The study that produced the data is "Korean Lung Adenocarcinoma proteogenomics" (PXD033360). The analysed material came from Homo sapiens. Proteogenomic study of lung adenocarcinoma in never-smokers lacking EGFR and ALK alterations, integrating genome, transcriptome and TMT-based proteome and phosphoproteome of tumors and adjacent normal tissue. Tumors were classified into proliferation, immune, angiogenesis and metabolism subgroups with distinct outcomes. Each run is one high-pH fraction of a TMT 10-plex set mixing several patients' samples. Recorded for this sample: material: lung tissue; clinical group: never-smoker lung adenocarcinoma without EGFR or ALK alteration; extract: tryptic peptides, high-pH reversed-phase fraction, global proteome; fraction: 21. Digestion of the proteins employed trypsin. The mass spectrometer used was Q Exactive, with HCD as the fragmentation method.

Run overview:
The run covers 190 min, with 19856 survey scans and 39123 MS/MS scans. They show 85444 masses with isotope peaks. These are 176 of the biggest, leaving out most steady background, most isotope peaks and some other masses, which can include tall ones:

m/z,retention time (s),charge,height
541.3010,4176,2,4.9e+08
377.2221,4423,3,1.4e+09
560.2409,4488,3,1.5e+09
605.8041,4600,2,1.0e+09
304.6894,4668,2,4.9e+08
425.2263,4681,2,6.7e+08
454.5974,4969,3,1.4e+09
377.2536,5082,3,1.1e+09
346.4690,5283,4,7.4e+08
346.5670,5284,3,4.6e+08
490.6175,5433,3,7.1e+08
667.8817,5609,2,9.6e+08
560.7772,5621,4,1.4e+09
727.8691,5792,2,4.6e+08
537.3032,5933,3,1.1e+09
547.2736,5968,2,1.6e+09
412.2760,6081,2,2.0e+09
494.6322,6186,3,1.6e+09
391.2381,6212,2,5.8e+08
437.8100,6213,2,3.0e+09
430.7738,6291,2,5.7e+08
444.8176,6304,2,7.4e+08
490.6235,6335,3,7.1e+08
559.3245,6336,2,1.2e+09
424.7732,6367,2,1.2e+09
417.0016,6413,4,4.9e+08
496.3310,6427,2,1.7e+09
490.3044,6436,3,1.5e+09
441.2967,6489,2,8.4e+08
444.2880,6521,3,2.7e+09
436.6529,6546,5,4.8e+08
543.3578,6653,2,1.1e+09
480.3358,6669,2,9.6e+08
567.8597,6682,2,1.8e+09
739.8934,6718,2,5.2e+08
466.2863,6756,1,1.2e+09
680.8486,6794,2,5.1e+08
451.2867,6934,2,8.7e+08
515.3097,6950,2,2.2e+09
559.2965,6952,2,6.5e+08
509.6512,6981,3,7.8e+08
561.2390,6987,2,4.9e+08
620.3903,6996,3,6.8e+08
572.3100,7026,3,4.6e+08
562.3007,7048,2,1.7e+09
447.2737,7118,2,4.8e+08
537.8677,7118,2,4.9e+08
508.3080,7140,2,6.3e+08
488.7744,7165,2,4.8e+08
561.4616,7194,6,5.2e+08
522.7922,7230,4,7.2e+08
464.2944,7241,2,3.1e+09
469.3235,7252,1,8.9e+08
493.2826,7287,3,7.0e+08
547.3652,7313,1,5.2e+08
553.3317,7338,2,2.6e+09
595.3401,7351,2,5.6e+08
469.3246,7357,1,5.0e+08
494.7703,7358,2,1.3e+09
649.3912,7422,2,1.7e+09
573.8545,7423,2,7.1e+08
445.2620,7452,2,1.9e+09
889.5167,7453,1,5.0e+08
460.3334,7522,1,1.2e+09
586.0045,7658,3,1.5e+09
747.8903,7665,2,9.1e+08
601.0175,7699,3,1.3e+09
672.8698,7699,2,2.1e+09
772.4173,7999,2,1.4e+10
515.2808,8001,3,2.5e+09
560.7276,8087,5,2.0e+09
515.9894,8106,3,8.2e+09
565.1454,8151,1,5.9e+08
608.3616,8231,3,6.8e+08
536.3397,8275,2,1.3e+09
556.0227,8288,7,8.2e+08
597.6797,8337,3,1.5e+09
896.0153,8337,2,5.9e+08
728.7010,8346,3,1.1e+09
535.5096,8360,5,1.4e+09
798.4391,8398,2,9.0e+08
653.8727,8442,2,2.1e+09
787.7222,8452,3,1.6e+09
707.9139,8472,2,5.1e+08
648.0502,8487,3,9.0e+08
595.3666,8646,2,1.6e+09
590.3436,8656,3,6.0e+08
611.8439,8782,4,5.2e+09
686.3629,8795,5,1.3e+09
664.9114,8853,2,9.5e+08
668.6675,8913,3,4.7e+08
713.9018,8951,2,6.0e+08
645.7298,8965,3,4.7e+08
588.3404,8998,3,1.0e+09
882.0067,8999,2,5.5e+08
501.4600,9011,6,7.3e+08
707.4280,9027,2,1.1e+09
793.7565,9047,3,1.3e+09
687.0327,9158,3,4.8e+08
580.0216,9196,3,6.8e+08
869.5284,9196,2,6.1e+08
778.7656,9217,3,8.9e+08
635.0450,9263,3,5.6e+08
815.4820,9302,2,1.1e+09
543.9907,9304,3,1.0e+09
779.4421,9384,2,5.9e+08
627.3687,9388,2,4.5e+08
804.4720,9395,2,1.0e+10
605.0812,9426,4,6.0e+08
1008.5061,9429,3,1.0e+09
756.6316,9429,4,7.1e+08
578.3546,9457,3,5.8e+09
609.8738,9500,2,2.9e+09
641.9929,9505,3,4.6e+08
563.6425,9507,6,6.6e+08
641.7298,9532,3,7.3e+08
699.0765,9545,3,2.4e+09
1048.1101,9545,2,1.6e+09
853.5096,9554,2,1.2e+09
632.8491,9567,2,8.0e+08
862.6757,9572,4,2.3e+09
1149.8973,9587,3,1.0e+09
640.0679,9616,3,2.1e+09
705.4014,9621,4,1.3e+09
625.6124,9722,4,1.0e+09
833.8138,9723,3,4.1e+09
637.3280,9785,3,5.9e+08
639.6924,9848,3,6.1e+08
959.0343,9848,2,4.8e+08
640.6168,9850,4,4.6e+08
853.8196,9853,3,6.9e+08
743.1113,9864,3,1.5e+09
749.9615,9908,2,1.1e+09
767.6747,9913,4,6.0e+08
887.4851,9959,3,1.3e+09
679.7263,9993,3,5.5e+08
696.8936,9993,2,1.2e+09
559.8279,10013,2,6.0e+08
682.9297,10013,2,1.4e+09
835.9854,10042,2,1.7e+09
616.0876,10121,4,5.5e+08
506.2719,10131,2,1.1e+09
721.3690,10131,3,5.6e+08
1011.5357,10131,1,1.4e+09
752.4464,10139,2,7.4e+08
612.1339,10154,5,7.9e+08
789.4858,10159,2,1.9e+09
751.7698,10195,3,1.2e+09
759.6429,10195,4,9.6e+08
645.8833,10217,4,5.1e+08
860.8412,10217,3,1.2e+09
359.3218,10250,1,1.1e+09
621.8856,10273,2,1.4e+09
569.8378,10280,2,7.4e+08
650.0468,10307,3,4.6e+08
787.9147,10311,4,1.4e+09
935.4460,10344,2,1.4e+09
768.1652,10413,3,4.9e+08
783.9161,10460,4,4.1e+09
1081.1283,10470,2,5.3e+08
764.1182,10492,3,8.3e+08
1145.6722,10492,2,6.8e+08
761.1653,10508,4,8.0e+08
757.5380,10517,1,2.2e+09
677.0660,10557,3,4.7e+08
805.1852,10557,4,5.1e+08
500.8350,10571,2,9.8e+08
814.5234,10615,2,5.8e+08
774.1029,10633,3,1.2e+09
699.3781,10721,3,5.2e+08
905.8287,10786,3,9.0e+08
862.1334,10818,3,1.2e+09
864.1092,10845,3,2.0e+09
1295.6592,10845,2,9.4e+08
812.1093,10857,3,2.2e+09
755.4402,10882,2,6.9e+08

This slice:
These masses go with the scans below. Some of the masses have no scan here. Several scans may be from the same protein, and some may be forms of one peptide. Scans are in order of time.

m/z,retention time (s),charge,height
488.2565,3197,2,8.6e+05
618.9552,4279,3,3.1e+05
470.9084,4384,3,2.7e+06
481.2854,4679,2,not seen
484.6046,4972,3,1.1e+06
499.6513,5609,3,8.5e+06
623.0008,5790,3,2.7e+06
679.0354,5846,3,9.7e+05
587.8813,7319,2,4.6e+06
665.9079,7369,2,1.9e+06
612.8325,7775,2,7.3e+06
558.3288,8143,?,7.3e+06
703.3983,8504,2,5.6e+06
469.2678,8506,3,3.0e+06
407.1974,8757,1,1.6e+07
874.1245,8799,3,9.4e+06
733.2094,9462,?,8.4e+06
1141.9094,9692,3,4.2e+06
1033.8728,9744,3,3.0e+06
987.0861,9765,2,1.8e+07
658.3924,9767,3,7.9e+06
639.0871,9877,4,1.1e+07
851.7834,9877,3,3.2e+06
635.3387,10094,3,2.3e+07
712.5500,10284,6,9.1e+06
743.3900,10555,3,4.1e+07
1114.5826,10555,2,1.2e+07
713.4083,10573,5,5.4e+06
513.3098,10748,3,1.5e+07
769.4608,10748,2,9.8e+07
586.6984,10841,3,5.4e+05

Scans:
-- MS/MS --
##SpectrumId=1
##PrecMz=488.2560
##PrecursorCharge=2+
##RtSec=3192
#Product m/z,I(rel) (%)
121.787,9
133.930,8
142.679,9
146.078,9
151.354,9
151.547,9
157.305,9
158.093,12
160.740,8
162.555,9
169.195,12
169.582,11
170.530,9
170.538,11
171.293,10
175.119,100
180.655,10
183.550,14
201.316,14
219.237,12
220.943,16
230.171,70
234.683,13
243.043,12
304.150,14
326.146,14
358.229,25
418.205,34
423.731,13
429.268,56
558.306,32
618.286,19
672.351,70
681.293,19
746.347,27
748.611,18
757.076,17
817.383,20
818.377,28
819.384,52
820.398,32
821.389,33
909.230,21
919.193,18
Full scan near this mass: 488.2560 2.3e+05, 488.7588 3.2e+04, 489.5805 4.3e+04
Ranked matches:
1. (+229.16)-QAEGGER (confidence 0.90)
Assigned peaks:
175.119	y1
230.171	tag ion
672.351	b5
429.268	b2
418.205	y4
558.306	b3
358.229	b1
618.286	y6
158.093	y1-17

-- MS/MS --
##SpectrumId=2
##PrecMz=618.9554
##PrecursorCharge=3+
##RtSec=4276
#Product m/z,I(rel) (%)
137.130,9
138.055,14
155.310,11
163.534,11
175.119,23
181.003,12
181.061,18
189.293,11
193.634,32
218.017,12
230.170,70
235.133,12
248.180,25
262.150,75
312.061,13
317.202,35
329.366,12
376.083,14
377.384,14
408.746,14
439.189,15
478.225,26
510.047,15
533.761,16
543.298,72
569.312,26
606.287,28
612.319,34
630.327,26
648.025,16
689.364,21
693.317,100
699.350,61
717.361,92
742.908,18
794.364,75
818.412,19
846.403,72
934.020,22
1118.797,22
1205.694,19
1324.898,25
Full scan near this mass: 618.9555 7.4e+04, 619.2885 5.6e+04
Ranked matches:
1. (+229.16)-SPESSESQTSQSESR (confidence 0.99)
Assigned peaks:
693.317	y6
717.361	b5
794.364	y7
262.150	y2
543.298	b3
846.403	b6
230.170	tag ion
699.350	b5-18
317.202	b1
612.319	b4-18
606.287	y5
478.225	y4
630.327	b4
175.119	y1
689.364	a5
818.412	a6

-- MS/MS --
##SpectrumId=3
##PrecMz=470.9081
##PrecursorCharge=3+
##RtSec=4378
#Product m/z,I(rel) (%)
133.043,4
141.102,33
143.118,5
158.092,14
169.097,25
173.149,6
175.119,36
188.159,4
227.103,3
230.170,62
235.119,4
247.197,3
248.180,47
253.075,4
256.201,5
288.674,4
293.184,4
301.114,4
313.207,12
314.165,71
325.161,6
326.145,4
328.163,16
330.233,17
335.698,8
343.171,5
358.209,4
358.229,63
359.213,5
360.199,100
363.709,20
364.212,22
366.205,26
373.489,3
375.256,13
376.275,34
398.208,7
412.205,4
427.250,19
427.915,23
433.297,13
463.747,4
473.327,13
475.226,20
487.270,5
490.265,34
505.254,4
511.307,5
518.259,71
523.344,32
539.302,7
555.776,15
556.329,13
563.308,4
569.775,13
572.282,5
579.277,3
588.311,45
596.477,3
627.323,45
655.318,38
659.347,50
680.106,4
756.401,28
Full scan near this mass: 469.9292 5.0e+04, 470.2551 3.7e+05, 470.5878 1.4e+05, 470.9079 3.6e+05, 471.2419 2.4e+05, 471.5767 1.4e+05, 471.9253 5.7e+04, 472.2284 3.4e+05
Ranked matches:
1. (+229.16)-QC(+57.02)HPALDGQR (confidence 0.99)
Assigned peaks:
360.199	y3
518.259	b2
358.229	b1
230.170	tag ion
659.347	y6
627.323	a3
588.311	y5
655.318	b3
175.119	y1
490.265	a2
141.102	internal-PA-28
756.401	y7
169.097	internal-PA
475.226	y4
330.233	a1
328.163	b3^2+
158.092	y1-17
343.171	y3-17
235.119	internal-HP
301.114	internal-DGQ
133.043	immonium C(cam)
412.205	b5^2+

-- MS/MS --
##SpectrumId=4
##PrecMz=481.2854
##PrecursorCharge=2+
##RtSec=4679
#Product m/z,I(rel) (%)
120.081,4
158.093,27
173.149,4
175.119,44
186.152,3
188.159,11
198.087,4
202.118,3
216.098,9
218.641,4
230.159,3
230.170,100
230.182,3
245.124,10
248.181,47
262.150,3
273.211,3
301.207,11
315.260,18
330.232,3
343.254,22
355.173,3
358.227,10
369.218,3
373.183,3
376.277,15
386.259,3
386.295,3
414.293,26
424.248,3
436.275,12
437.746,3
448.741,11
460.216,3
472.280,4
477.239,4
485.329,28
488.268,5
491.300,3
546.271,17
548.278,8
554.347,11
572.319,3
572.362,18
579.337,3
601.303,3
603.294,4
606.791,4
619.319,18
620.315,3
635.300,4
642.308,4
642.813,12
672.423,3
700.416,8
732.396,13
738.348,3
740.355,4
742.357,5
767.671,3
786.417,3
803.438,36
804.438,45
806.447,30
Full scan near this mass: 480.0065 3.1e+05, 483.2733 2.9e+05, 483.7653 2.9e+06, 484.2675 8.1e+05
Ranked matches:
1. (+229.16)-LAASQSR (confidence 0.99)
Assigned peaks:
230.170	tag ion
175.119	y1
485.329	b3
158.093	y1-17
414.293	b2
343.254	b1
315.260	a1
572.362	b4
619.319	y6
554.347	b4-18
245.124	y2-17
700.416	b5
548.278	y5
472.280	precursor-18^2+
477.239	y4
262.150	y2
386.295	a2
672.423	a5
460.216	y4-17
373.183	y3-17
601.303	y6-18

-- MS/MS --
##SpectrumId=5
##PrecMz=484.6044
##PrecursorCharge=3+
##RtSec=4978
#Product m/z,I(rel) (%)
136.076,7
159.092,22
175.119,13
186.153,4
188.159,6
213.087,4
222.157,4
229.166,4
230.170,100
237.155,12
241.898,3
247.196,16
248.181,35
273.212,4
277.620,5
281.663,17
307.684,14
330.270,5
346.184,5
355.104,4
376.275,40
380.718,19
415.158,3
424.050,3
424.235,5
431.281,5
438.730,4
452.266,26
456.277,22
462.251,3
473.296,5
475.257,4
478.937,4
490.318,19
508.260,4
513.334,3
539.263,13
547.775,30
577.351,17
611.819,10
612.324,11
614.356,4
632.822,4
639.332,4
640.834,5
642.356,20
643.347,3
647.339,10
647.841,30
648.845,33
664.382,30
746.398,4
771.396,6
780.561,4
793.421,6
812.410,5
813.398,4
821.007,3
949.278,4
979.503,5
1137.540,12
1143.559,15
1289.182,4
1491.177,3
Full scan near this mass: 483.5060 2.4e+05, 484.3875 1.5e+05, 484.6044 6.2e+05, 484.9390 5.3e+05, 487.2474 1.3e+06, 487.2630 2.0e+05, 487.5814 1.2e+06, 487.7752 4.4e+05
Ranked matches:
1. (+229.16)-SRWESSNK(+229.16) (confidence 0.99)
Assigned peaks:
230.170	tag ion
376.275	y1
664.382	y4
159.092	immonium W
456.277	b2-17
642.356	b3-17
490.318	y2
577.351	y3
237.155	b2^2+
771.396	b4-17
793.421	y5
979.503	y6

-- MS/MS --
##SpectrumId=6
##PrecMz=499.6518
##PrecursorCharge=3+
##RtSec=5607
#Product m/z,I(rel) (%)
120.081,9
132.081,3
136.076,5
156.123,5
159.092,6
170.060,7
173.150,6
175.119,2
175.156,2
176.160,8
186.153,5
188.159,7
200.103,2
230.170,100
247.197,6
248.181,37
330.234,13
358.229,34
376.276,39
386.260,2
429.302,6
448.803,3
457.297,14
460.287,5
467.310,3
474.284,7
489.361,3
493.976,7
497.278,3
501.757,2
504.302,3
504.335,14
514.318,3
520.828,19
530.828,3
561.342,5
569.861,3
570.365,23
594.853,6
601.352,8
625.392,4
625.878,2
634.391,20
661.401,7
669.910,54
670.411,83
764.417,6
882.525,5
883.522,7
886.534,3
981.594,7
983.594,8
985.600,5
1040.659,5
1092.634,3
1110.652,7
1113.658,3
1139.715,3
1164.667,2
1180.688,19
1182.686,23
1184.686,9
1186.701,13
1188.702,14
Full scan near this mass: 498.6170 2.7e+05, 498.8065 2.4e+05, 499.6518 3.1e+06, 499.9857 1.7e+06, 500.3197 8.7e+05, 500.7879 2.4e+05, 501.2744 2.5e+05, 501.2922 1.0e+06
Ranked matches:
1. (+229.16)-QVGSYK(+229.16)K(+229.16) (confidence 0.99)
Assigned peaks:
230.170	tag ion
376.276	y1
358.229	b1
570.365	y6^2+
520.828	y5^2+
457.297	b2
330.234	a1
601.352	b4
493.976	precursor-17^3+
429.302	a2
764.417	b5
561.342	b6^2+
136.076	immonium Y
1040.659	y5
514.318	b3
448.803	y3^2+
1139.715	y6

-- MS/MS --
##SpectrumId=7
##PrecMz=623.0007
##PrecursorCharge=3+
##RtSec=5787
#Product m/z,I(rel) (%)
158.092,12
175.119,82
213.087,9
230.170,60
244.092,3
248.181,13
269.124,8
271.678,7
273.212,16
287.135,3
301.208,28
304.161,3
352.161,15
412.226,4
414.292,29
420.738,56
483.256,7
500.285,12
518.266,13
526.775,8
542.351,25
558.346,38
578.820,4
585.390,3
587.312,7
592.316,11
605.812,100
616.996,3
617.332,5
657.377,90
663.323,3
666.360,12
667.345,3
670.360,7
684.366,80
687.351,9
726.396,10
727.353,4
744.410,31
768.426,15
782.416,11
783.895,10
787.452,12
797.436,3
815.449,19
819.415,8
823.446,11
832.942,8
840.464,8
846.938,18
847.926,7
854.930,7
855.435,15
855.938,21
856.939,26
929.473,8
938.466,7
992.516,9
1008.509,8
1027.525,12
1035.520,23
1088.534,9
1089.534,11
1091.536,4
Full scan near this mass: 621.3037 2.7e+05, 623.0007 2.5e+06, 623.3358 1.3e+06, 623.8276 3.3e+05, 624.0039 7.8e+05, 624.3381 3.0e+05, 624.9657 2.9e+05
Ranked matches:
1. (+229.16)-ALQDSAPDRPSPVER (confidence 0.99)
Assigned peaks:
605.812	y11^2+
657.377	b4
175.119	y1
684.366	y6
230.170	tag ion
420.738	y7^2+
744.410	b5
414.292	b2
301.208	b1
542.351	b3
1035.520	y9-17
815.449	b6
846.938	b14^2+
273.212	a1
518.266	y9-17^2+
1027.525	b8
158.092	y1-17
787.452	a6
500.285	y4
666.360	y6-18
823.446	y7-17
782.416	b13^2+
592.316	b9^2+
783.895	y14^2+
726.396	b5-18
213.087	internal-PD
840.464	y7
526.775	y9^2+
483.256	y4-17
587.312	y5
938.466	y8-17
617.332	precursor-17^3+
727.353	y13^2+
412.226	y7-17^2+
244.092	internal-QD
797.436	b6-18
667.345	y6-17
287.135	y2-17
304.161	y2
663.323	y12^2+
616.996	precursor-18^3+

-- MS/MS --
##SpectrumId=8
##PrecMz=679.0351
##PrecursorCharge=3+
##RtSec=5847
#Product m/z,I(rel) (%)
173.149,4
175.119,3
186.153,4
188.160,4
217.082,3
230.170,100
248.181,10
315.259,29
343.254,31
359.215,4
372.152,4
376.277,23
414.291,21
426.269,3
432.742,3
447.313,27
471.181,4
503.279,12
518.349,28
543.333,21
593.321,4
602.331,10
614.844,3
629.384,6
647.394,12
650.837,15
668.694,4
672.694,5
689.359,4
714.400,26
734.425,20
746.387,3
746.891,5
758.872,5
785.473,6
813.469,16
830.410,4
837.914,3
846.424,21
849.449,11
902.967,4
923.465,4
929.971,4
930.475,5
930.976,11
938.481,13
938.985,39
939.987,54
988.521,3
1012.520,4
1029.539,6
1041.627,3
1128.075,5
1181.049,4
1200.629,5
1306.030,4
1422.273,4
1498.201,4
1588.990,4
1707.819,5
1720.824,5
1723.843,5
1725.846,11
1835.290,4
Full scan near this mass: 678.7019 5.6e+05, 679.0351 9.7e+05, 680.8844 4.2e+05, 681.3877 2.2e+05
Ranked matches:
1. (+229.16)-IAENGVSERDSEAAK(+229.16) with an M+1 precursor (confidence 0.99)
Assigned peaks:
230.170	tag ion
343.254	b1
315.259	a1
518.349	y3
447.313	y2
714.400	b5
376.277	y1
543.333	b3
846.424	y14^2+
414.291	b2
734.425	y5
813.469	b6
650.837	b10^2+
647.394	y4
503.279	y7^2+
849.449	y6
785.473	a6
629.384	y4-18
1029.539	b8
672.694	precursor-18^3+
758.872	b12^2+
746.891	y12^2+ M+1
689.359	y11^2+
372.152	internal-AENG
1012.520	b8-17
593.321	b9^2+
746.387	y12^2+
837.914	y14-17^2+
988.521	y7-17
217.082	internal-SE

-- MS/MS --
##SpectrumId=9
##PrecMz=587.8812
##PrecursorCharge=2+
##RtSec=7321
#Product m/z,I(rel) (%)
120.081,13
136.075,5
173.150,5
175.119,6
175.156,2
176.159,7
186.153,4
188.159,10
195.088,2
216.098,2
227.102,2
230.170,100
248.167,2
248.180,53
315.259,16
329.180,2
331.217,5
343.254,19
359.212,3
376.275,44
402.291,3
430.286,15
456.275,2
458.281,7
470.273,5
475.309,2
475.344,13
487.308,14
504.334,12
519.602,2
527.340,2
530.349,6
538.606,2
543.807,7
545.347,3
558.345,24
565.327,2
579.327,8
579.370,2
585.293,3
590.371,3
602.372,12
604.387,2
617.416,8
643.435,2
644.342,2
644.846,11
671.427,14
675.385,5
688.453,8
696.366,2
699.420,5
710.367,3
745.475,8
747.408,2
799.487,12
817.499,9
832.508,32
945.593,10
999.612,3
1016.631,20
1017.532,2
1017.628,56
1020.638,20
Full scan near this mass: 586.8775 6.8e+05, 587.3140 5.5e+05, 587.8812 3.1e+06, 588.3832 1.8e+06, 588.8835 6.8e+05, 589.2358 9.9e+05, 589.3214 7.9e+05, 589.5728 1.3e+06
Ranked matches:
1. (+229.16)-LSGALQK(+229.16) (confidence 0.99)
Assigned peaks:
230.170	tag ion
376.275	y1
832.508	y6
558.345	b4
343.254	b1
315.259	a1
430.286	b2
487.308	b3
671.427	b5
799.487	b6
504.334	y2
745.475	y5
617.416	y3
688.453	y4
530.349	a4
402.291	a2
579.370	precursor-17^2+
329.180	internal-SGAL
643.435	a5
216.098	internal-SGA

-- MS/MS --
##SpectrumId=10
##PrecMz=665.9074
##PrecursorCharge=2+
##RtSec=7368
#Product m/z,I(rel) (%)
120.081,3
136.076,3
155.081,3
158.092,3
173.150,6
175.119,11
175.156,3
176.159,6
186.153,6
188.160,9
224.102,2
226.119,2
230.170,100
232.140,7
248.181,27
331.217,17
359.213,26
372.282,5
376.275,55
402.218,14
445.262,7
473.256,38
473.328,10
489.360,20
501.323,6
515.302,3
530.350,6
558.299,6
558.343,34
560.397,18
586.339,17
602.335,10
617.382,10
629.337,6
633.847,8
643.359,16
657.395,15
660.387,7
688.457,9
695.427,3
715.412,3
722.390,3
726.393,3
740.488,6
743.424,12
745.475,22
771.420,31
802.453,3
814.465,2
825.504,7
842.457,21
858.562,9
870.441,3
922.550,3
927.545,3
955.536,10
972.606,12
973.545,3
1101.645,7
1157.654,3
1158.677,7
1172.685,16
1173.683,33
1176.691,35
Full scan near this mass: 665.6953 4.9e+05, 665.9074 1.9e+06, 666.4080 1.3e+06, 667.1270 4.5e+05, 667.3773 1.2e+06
Ranked matches:
1. (+229.16)-ENLGQALK(+229.16) (confidence 0.99)
Assigned peaks:
230.170	tag ion
376.275	y1
473.256	b2
558.343	a3
771.420	b5
359.213	b1
745.475	y5
842.457	b6
489.360	y2
560.397	y3
331.217	a1
586.339	b3
643.359	b4
657.395	precursor-17^2+
972.606	y7
743.424	a5
955.536	b7
688.457	y4
858.562	y6
445.262	a2
927.545	a7
814.465	a6

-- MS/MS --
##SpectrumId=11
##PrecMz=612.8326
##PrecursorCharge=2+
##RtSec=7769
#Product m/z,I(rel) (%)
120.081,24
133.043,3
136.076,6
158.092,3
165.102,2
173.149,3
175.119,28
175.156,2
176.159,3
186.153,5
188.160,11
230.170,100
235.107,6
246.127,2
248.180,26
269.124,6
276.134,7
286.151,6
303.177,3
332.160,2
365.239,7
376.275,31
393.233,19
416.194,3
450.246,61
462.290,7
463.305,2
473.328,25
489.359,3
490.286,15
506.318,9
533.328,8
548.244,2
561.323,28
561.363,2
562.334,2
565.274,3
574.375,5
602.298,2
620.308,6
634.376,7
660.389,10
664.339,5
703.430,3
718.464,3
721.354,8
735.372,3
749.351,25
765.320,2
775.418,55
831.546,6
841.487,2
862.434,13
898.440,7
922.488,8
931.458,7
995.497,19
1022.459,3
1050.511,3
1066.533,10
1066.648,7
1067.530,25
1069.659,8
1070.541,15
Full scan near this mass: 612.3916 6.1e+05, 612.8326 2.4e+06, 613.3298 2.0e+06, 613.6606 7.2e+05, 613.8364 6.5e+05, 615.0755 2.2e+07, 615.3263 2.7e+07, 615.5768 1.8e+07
Ranked matches:
1. (+229.16)-PYAVDFQR (confidence 0.99)
Assigned peaks:
230.170	tag ion
450.246	y3
775.418	b5
175.119	y1
561.323	b3
120.081	immonium F
490.286	b2
660.389	b4
922.488	b6
533.328	a3
898.440	y7
462.290	a2
286.151	y2-17
136.076	immonium Y
664.339	y5
158.092	y1-17
735.372	y6
565.274	y4
303.177	y2
548.244	y4-17

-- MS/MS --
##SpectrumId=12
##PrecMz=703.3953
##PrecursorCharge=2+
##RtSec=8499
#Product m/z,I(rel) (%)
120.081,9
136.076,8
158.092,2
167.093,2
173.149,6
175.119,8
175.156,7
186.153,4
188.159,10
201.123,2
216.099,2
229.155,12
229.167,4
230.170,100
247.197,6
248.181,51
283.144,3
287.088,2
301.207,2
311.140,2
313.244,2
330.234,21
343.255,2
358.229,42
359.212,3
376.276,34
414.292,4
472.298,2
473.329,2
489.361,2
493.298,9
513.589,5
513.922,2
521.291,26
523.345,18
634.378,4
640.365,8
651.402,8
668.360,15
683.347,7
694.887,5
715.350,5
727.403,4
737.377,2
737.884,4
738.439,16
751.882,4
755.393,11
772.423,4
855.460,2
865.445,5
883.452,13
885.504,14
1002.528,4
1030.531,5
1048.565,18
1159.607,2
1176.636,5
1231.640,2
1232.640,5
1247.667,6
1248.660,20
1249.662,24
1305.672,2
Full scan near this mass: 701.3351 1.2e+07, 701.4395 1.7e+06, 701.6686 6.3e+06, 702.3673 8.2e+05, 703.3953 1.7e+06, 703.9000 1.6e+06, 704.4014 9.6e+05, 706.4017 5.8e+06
Ranked matches:
1. (+229.16)-QYFSQFK(+229.16) (confidence 0.99)
Assigned peaks:
230.170	tag ion
358.229	b1
376.276	y1
521.291	b2
330.234	a1
523.345	y2
1048.565	y6
738.439	y4
668.360	b3
885.504	y5
883.452	b5
755.393	b4
120.081	immonium F
493.298	a2
651.402	y3
640.365	a3
136.076	immonium Y
865.445	b5-18
694.887	precursor-17^2+
634.378	y3-17
283.144	internal-YF-28
737.377	b4-18
855.460	a5
216.099	internal-SQ
311.140	internal-YF

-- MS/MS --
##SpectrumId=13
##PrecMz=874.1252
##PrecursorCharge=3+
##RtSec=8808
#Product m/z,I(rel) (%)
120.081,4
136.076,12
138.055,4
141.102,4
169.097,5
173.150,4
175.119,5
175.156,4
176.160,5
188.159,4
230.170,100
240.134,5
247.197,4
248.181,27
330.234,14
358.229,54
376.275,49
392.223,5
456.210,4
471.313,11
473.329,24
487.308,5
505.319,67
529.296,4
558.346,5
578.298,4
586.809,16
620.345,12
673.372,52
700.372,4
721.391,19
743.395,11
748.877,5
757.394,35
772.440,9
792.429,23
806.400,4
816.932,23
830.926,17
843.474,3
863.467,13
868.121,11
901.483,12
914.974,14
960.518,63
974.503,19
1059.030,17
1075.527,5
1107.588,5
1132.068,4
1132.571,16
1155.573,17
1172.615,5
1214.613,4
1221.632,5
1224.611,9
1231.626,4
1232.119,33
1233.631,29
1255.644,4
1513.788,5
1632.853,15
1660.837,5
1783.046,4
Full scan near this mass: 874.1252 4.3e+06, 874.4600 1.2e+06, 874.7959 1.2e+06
Ranked matches:
1. (+229.16)-QISDVERDVQNFPAATDEK(+229.16) (confidence 0.99)
Assigned peaks:
230.170	tag ion
505.319	y2
960.518	y7
358.229	b1
673.372	b4
376.275	y1
757.394	b11^2+
792.429	y5
974.503	y15^2+
721.391	y4
830.926	b12^2+
586.809	b8^2+
1632.853	a12
914.974	b14^2+
330.234	a1
863.467	y6
901.483	b6
620.345	y3
868.121	precursor-18^3+
471.313	b2
772.440	b5
1221.632	y9
1660.837	b12
1172.615	b8
1513.788	b11
1107.588	y8
169.097	internal-PA
748.877	b11-17^2+
558.346	b3
240.134	internal-PAA
487.308	y2-18
1075.527	y17^2+
456.210	internal-PAATD
529.296	b7^2+
120.081	immonium F
141.102	internal-PA-28
578.298	b8-17^2+
700.372	b10^2+
1132.068	y18^2+

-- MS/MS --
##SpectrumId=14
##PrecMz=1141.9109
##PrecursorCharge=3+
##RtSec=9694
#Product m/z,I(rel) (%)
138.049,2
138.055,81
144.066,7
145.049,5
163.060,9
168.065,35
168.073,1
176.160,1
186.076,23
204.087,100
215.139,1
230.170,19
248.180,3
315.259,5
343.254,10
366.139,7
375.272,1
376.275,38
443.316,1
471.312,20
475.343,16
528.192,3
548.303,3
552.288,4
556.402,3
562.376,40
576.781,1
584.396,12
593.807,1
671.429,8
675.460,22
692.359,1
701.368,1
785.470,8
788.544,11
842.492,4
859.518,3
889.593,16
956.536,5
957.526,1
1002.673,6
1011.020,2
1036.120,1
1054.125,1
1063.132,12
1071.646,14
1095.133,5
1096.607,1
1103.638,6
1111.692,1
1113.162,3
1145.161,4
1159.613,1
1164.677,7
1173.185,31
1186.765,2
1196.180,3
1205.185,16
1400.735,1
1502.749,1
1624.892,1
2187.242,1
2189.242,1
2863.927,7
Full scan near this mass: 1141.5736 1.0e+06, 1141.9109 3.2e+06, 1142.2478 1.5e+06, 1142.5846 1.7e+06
Ranked matches:
1. (+229.16)-LQLSNGN(+1216.42)M(+15.99)TLTLLSVK(+229.16) with an M+1 precursor (confidence 0.90)
Assigned peaks:
204.087	oxonium HexNAc
138.055	oxonium HexNAc fragment
562.376	y3
376.275	y1
168.065	oxonium HexNAc-2H2O
186.076	oxonium HexNAc-H2O
675.460	y4
471.312	b2
230.170	tag ion
475.343	y2
889.593	y6
1205.185	Y1^2+
584.396	b3
788.544	y5
343.254	b1
671.429	b4
785.470	b5
144.066	oxonium HexNAc fragment
366.139	oxonium HexHexNAc
1002.673	y7
1103.638	Y0^2+
956.536	b7
315.259	a1
842.492	b6
556.402	a3
528.192	oxonium Hex2HexNAc
1186.765	y9-64
443.316	a2
215.139	internal-TL
1400.735	b11-18

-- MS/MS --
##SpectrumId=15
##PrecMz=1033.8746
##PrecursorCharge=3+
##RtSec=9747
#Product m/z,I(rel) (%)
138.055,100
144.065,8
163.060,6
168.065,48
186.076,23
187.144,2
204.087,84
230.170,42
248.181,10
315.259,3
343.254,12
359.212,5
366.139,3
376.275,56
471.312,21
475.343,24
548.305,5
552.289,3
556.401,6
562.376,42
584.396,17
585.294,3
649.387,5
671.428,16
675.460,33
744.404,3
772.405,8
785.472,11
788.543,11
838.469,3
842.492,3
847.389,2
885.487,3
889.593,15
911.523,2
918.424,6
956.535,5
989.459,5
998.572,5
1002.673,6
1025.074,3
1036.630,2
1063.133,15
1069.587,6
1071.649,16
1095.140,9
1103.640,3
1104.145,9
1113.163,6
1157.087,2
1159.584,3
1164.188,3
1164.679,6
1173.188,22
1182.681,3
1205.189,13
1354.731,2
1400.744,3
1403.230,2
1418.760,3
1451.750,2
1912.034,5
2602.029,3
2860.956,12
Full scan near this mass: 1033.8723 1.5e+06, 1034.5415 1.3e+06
Ranked matches:
1. (+229.16)-LQLSNGN(+892.32)M(+15.99)TLTLLSVK(+229.16) with an M+1 precursor (confidence 0.90)
Assigned peaks:
138.055	oxonium HexNAc fragment
204.087	oxonium HexNAc
376.275	y1
168.065	oxonium HexNAc-2H2O
230.170	tag ion
562.376	y3
675.460	y4
475.343	y2
186.076	oxonium HexNAc-H2O
471.312	b2
584.396	b3
671.428	b4
889.593	y6
1205.189	Y1^2+
343.254	b1
788.543	y5
785.472	b5
1104.145	Y0^2+ M+1
144.065	oxonium HexNAc fragment
556.401	a3
1002.673	y7
956.535	b7
315.259	a1
366.139	oxonium HexHexNAc
1103.640	Y0^2+
842.492	b6
1418.760	b11
1400.744	b11-18

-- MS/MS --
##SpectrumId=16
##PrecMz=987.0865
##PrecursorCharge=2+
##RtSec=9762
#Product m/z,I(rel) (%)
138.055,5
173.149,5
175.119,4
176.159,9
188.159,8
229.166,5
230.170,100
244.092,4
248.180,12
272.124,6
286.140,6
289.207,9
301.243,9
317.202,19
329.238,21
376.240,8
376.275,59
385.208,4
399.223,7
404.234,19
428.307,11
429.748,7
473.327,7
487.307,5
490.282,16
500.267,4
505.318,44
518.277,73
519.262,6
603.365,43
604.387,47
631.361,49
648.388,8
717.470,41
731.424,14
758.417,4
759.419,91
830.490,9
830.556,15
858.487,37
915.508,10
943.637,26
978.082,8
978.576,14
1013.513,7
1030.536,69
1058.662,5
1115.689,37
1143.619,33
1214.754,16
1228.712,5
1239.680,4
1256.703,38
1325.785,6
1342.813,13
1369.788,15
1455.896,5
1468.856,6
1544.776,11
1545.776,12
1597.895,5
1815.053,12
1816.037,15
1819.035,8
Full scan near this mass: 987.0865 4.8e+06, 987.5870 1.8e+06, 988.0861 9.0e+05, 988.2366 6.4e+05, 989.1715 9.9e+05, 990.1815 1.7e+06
Ranked matches:
1. (+229.16)-SSNIQVGDLIIVEK(+229.16) (confidence 0.99)
Assigned peaks:
230.170	tag ion
759.419	b5
518.277	b3
1030.536	b8
376.275	y1
631.361	b4
604.387	y3
505.318	y2
603.365	a4
717.470	y4
1256.703	b10
858.487	b6
1115.689	y8
1143.619	b9
943.637	y6
317.202	b1
404.234	b2
490.282	a3
1214.754	y9
1369.788	b11
830.556	y5
978.576	precursor-17^2+
731.424	a5
1342.813	y10
915.508	b7
289.207	a1
830.490	a6
978.082	precursor-18^2+
376.240	a2
1013.513	b8-17
399.223	internal-GDLI
1468.856	b12
1325.785	y10-17
286.140	internal-GDL
272.124	internal-VGD
1228.712	a10
1058.662	y7
487.307	y2-18
1455.896	y11
1597.895	b13
500.267	b3-18
385.208	internal-VGDL
1239.680	b10-17

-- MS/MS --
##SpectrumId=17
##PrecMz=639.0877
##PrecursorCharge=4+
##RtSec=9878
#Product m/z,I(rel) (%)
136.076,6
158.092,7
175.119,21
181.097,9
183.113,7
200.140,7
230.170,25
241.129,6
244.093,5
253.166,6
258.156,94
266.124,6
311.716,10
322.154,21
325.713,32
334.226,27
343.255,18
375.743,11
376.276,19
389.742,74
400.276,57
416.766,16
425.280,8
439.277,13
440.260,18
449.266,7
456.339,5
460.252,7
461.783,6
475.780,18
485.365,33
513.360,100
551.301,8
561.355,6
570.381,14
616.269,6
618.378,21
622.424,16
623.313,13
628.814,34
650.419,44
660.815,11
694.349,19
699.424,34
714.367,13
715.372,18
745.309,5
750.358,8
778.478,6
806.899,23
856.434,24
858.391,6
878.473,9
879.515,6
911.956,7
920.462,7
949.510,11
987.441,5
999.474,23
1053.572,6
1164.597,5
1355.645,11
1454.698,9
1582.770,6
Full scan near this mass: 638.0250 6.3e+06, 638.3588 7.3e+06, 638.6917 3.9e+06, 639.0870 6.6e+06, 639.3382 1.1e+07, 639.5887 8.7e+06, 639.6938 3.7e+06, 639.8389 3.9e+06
Ranked matches:
1. (+229.16)-LGLHQVLQDLREIENEDM(+15.99)R (confidence 0.99)
Assigned peaks:
513.360	b3
258.156	y2-64
389.742	b5^2+
400.276	b2
650.419	b4
628.814	y10-64^2+
485.365	a3
325.713	b4^2+
230.170	tag ion
175.119	y1
322.154	y2
343.255	b1
622.424	a4
439.277	b6^2+
660.815	y10^2+
158.092	y1-17
616.269	y5-64
858.391	y7-64
778.478	b5
987.441	y8-64
745.309	y6-64
Further peaks fit a co-eluting peptide: (+229.16)-IINEPTAAAIAYGLDR/3 at m/z 639.69, with b2 456.339, y4 460.252, b3 570.381, y5 623.313, y6 694.349, b4 699.424, y8 878.473, y9 949.510

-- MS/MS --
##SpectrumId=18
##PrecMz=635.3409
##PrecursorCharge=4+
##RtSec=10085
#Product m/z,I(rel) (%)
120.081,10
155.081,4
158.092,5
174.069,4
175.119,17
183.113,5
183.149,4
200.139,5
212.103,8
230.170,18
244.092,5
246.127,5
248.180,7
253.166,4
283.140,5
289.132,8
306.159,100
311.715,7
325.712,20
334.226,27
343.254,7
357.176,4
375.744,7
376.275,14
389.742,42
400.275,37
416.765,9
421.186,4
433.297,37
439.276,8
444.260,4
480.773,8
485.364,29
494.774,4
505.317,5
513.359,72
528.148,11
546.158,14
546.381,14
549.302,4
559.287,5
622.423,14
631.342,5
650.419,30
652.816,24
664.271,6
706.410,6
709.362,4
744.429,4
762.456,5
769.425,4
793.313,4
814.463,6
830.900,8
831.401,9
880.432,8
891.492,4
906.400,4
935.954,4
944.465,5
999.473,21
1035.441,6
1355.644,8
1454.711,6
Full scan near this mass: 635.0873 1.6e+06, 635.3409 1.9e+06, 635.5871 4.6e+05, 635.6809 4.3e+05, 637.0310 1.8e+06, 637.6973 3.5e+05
Ranked matches:
1. (+229.16)-LGLHQVLQDLREIENEDMR with an M+1 precursor (confidence 0.99)
Assigned peaks:
306.159	y2
513.359	b3
389.742	b5^2+
400.275	b2
650.419	b4
485.364	a3
652.816	y10^2+
325.712	b4^2+
230.170	tag ion
175.119	y1
622.423	a4
831.401	y13^2+ M+1
439.276	b6^2+
880.432	y14^2+
830.900	y13^2+
289.132	y2-17
343.254	b1
1035.441	y8
664.271	y5
158.092	y1-17
944.465	y15^2+
244.092	internal-QD
357.176	internal-LQD
421.186	y3
793.313	y6
906.400	y7
935.954	y15-17^2+

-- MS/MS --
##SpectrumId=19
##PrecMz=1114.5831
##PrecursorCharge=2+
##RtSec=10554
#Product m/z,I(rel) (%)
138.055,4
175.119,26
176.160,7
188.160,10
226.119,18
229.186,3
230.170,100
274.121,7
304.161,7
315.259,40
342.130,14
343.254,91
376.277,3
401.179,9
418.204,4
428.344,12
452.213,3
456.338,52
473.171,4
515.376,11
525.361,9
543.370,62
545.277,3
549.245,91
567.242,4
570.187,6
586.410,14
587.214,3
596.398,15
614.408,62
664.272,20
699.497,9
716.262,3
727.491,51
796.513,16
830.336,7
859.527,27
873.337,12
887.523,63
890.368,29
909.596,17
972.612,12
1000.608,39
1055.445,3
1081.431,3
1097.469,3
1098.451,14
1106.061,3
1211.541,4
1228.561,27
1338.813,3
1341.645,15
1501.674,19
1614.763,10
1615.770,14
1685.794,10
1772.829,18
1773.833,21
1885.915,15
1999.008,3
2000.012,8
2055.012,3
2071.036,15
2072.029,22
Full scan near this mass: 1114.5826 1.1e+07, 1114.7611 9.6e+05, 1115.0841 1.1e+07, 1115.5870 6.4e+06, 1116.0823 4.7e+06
Ranked matches:
1. (+229.16)-LLSALC(+57.02)ILPQPEDMNER (confidence 0.99)
Assigned peaks:
230.170	tag ion
549.245	y4
343.254	b1
887.523	b6
614.408	b4
543.370	b3
456.338	b2
727.491	b5
315.259	a1
1000.608	b7
890.368	y7
859.527	a6
1228.561	y10
175.119	y1
1773.833	y15 M+1
664.272	y5
1501.674	y12
226.119	internal-PQ
1772.829	y15
1885.915	y16
1341.645	y11
596.398	b4-18
586.410	a4
342.130	internal-PED
1615.770	y13 M+1
1098.451	y9-17
428.344	a2
873.337	y7-17
972.612	a7
515.376	a3
1614.763	y13
1685.794	y14
401.179	y3-17
525.361	b3-18
699.497	a5
274.121	internal-LC(+57.02)
304.161	y2
567.242	internal-PQPED
418.204	y3
473.171	internal-PEDM
1211.541	y10-17
587.214	internal-PEDMN
1338.813	b10
1106.061	precursor-17^2+
1097.469	y9-18
452.213	internal-PQPE

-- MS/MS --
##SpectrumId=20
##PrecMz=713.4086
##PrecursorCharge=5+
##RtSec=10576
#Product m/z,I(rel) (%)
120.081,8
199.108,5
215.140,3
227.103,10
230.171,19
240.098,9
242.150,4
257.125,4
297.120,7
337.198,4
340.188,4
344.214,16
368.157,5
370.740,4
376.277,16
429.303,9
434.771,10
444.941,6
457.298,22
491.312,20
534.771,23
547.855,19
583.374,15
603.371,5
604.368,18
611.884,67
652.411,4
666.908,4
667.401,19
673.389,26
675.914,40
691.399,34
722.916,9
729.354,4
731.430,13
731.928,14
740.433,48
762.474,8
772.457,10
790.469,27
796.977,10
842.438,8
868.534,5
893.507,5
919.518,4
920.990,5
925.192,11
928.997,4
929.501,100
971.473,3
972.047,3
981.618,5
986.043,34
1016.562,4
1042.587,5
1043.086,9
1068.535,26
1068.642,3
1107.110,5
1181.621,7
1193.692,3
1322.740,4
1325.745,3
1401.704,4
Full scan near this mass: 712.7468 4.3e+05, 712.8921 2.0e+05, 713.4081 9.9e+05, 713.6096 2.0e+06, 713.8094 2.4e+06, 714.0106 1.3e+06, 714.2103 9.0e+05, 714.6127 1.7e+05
Ranked matches:
1. (+229.16)-NIFSVPEIVRETQDLIEQGALLQAHRK(+229.16) (confidence 0.99)
Assigned peaks:
929.501	b14^2+
611.884	y9^2+
740.433	y11^2+
675.914	y10^2+
691.399	b4
986.043	b15^2+
790.469	b5
673.389	b4-18
457.298	b2
491.312	y6^2+
230.171	tag ion
547.855	y7^2+
667.401	y10-17^2+
604.368	b3
376.277	y1
344.214	b1
583.374	y8^2+
731.928	y11-17^2+
731.430	y11-18^2+
925.192	y22^3+
772.457	b5-18
434.771	y5^2+
796.977	y12^2+
227.103	internal-PE
1043.086	b16^2+ M+1
429.303	a2
120.081	immonium F
762.474	a5
603.371	y9-17^2+
1042.587	b16^2+
981.618	y6
1107.110	b17^2+
920.990	b14-17^2+
868.534	y5
199.108	internal-PE-28
340.188	internal-PEI
1016.562	b7
242.150	internal-LQ
652.411	y3-17
370.740	y4^2+
257.125	internal-QGA

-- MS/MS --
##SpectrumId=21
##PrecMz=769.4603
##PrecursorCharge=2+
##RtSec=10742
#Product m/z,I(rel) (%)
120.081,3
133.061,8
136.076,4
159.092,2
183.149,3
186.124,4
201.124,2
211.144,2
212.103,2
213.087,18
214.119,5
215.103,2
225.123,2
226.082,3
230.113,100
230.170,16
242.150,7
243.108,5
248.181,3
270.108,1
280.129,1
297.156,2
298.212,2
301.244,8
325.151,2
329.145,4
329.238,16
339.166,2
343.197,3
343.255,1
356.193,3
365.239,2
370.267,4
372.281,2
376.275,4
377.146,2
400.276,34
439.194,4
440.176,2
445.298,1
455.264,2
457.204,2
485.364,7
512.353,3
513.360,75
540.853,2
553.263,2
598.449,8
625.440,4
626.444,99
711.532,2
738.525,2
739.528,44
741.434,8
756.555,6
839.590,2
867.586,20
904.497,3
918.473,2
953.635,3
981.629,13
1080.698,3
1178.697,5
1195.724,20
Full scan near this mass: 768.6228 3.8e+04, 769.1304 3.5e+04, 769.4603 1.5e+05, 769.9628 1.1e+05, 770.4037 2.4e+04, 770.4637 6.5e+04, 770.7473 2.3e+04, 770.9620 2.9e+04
Ranked matches:
1. (+229.16)-VALILQNVDLPN (confidence 0.99)
Assigned peaks:
230.113	y2
626.444	b4
513.360	b3
739.528	b5
400.276	b2
867.586	b6
1195.724	b9
213.087	y2-17
329.238	b1
230.170	tag ion
981.629	b7
133.061	y1
598.449	a4
301.244	a1
242.150	internal-LQ
485.364	a3
243.108	internal-QN
1178.697	b9-17
214.119	internal-NV
186.124	internal-NV-28
329.145	internal-NVD
1080.698	b8
343.197	y3
356.193	internal-LQN
953.635	a7
183.149	internal-LP-28
711.532	a5
372.281	a2
839.590	a6
211.144	internal-LP
455.264	internal-LQNV
298.212	internal-ALI
457.204	internal-QNVD
215.103	internal-VD
212.103	y2-18

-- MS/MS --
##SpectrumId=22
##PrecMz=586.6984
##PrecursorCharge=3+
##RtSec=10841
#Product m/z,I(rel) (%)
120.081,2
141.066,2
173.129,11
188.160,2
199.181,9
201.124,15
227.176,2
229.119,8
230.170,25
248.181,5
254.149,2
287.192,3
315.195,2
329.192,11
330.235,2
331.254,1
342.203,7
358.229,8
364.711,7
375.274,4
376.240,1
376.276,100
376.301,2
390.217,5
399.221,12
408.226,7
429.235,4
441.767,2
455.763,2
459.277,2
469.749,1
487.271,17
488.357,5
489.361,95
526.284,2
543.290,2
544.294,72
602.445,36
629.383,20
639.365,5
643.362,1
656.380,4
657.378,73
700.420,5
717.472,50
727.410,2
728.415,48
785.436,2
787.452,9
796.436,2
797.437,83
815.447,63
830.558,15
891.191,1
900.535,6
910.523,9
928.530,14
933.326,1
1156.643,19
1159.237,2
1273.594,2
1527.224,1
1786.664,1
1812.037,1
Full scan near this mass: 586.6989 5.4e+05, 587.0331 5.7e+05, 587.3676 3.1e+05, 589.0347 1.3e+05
Ranked matches:
1. (+229.16)-GAEGLASLLDILK(+229.16) (confidence 0.99)
Assigned peaks:
376.276	y1
489.361	y2
797.437	b7-18
657.378	b5
544.294	b4
815.447	b7
717.472	y4
728.415	b6
602.445	y3
230.170	tag ion
629.383	a5
1156.643	b10
487.271	b3
830.558	y5
201.124	internal-SL
928.530	b8
173.129	internal-SL-28
787.452	a7
910.523	b8-18
199.181	internal-LL-28
229.119	internal-LD
358.229	b2
342.203	internal-LLD
900.535	a8
639.365	b5-18
700.420	a6
429.235	internal-SLLD
287.192	b1
459.277	a3
227.176	internal-LL
330.235	a2
526.284	b4-18

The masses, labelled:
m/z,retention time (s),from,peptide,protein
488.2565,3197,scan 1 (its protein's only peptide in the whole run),(+229.16)-QAEGGER,EXOSC6 (rests on one peptide)
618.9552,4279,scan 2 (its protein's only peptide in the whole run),(+229.16)-SPESSESQTSQSESR,NHS (rests on one peptide)
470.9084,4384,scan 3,(+229.16)-QC(+57.02)HPALDGQR,IGFBP4
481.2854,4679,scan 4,(+229.16)-LAASQSR,IGFBP4
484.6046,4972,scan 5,(+229.16)-SRWESSNK(+229.16),TXLNA
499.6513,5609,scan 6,(+229.16)-QVGSYK(+229.16)K(+229.16),ILF2
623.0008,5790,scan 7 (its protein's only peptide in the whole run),(+229.16)-ALQDSAPDRPSPVER,EHMT1 (rests on one peptide)
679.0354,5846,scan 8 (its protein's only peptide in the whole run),(+229.16)-IAENGVSERDSEAAK(+229.16) with an M+1 precursor,EHMT1 (rests on one peptide)
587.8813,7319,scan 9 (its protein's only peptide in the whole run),(+229.16)-LSGALQK(+229.16),SGSM3 (rests on one peptide)
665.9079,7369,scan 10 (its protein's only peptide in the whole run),(+229.16)-ENLGQALK(+229.16),HAUS5 (rests on one peptide)
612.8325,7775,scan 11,(+229.16)-PYAVDFQR,GBE1
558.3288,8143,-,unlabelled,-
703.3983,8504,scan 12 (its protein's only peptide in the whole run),(+229.16)-QYFSQFK(+229.16),CYGB (rests on one peptide)
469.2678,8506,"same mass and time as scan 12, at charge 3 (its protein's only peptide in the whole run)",(+229.16)-QYFSQFK(+229.16),CYGB (rests on one peptide)
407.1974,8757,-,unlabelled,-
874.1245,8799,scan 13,(+229.16)-QISDVERDVQNFPAATDEK(+229.16),DIAPH1
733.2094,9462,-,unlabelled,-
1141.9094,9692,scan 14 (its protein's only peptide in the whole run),(+229.16)-LQLSNGN(+1216.42)M(+15.99)TLTLLSVK(+229.16) with an M+1 precursor,CEACAM6 (rests on one peptide)
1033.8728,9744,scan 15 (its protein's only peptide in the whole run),(+229.16)-LQLSNGN(+892.32)M(+15.99)TLTLLSVK(+229.16) with an M+1 precursor,CEACAM6 (rests on one peptide)
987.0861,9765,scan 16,(+229.16)-SSNIQVGDLIIVEK(+229.16),ATP9A
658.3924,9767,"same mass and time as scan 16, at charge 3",(+229.16)-SSNIQVGDLIIVEK(+229.16),ATP9A
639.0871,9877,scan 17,(+229.16)-LGLHQVLQDLREIENEDM(+15.99)R,DIAPH1
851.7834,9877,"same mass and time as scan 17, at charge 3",(+229.16)-LGLHQVLQDLREIENEDM(+15.99)R,DIAPH1
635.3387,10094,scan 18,(+229.16)-LGLHQVLQDLREIENEDMR with an M+1 precursor,DIAPH1
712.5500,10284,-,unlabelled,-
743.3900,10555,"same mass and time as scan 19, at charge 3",(+229.16)-LLSALC(+57.02)ILPQPEDMNER,DIAPH1
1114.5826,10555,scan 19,(+229.16)-LLSALC(+57.02)ILPQPEDMNER,DIAPH1
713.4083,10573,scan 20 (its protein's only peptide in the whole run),(+229.16)-NIFSVPEIVRETQDLIEQGALLQAHRK(+229.16),EXOC3 (rests on one peptide)
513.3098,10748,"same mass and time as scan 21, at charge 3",(+229.16)-VALILQNVDLPN,GBE1
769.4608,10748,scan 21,(+229.16)-VALILQNVDLPN,GBE1
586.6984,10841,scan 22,(+229.16)-GAEGLASLLDILK(+229.16),DIAPH1

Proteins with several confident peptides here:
- Scans 3 and 4: 2 peptides of Insulin-like growth factor-binding protein 4 (IGFBP4, P22692). These scans cover residues 185-191 and 214-223 of its 258 residues.
- Scans 7 and 8: 2 peptides of Histone-lysine N-methyltransferase EHMT1 (EHMT1, Q9H9B1). These scans cover residues 91-105 and 994-1008 of its 1298 residues.
- Scans 11 and 21: 2 peptides of 1,4-alpha-glucan-branching enzyme (GBE1, Q04446). These scans cover residues 40-47 and 691-702 of its 702 residues.
- Scans 13, 17, 18, 19 and 22: 4 peptides of Protein diaphanous homolog 1 (DIAPH1, O60610). These scans cover residues 184-196, 262-278, 341-359 and 1065-1083 of its 1272 residues.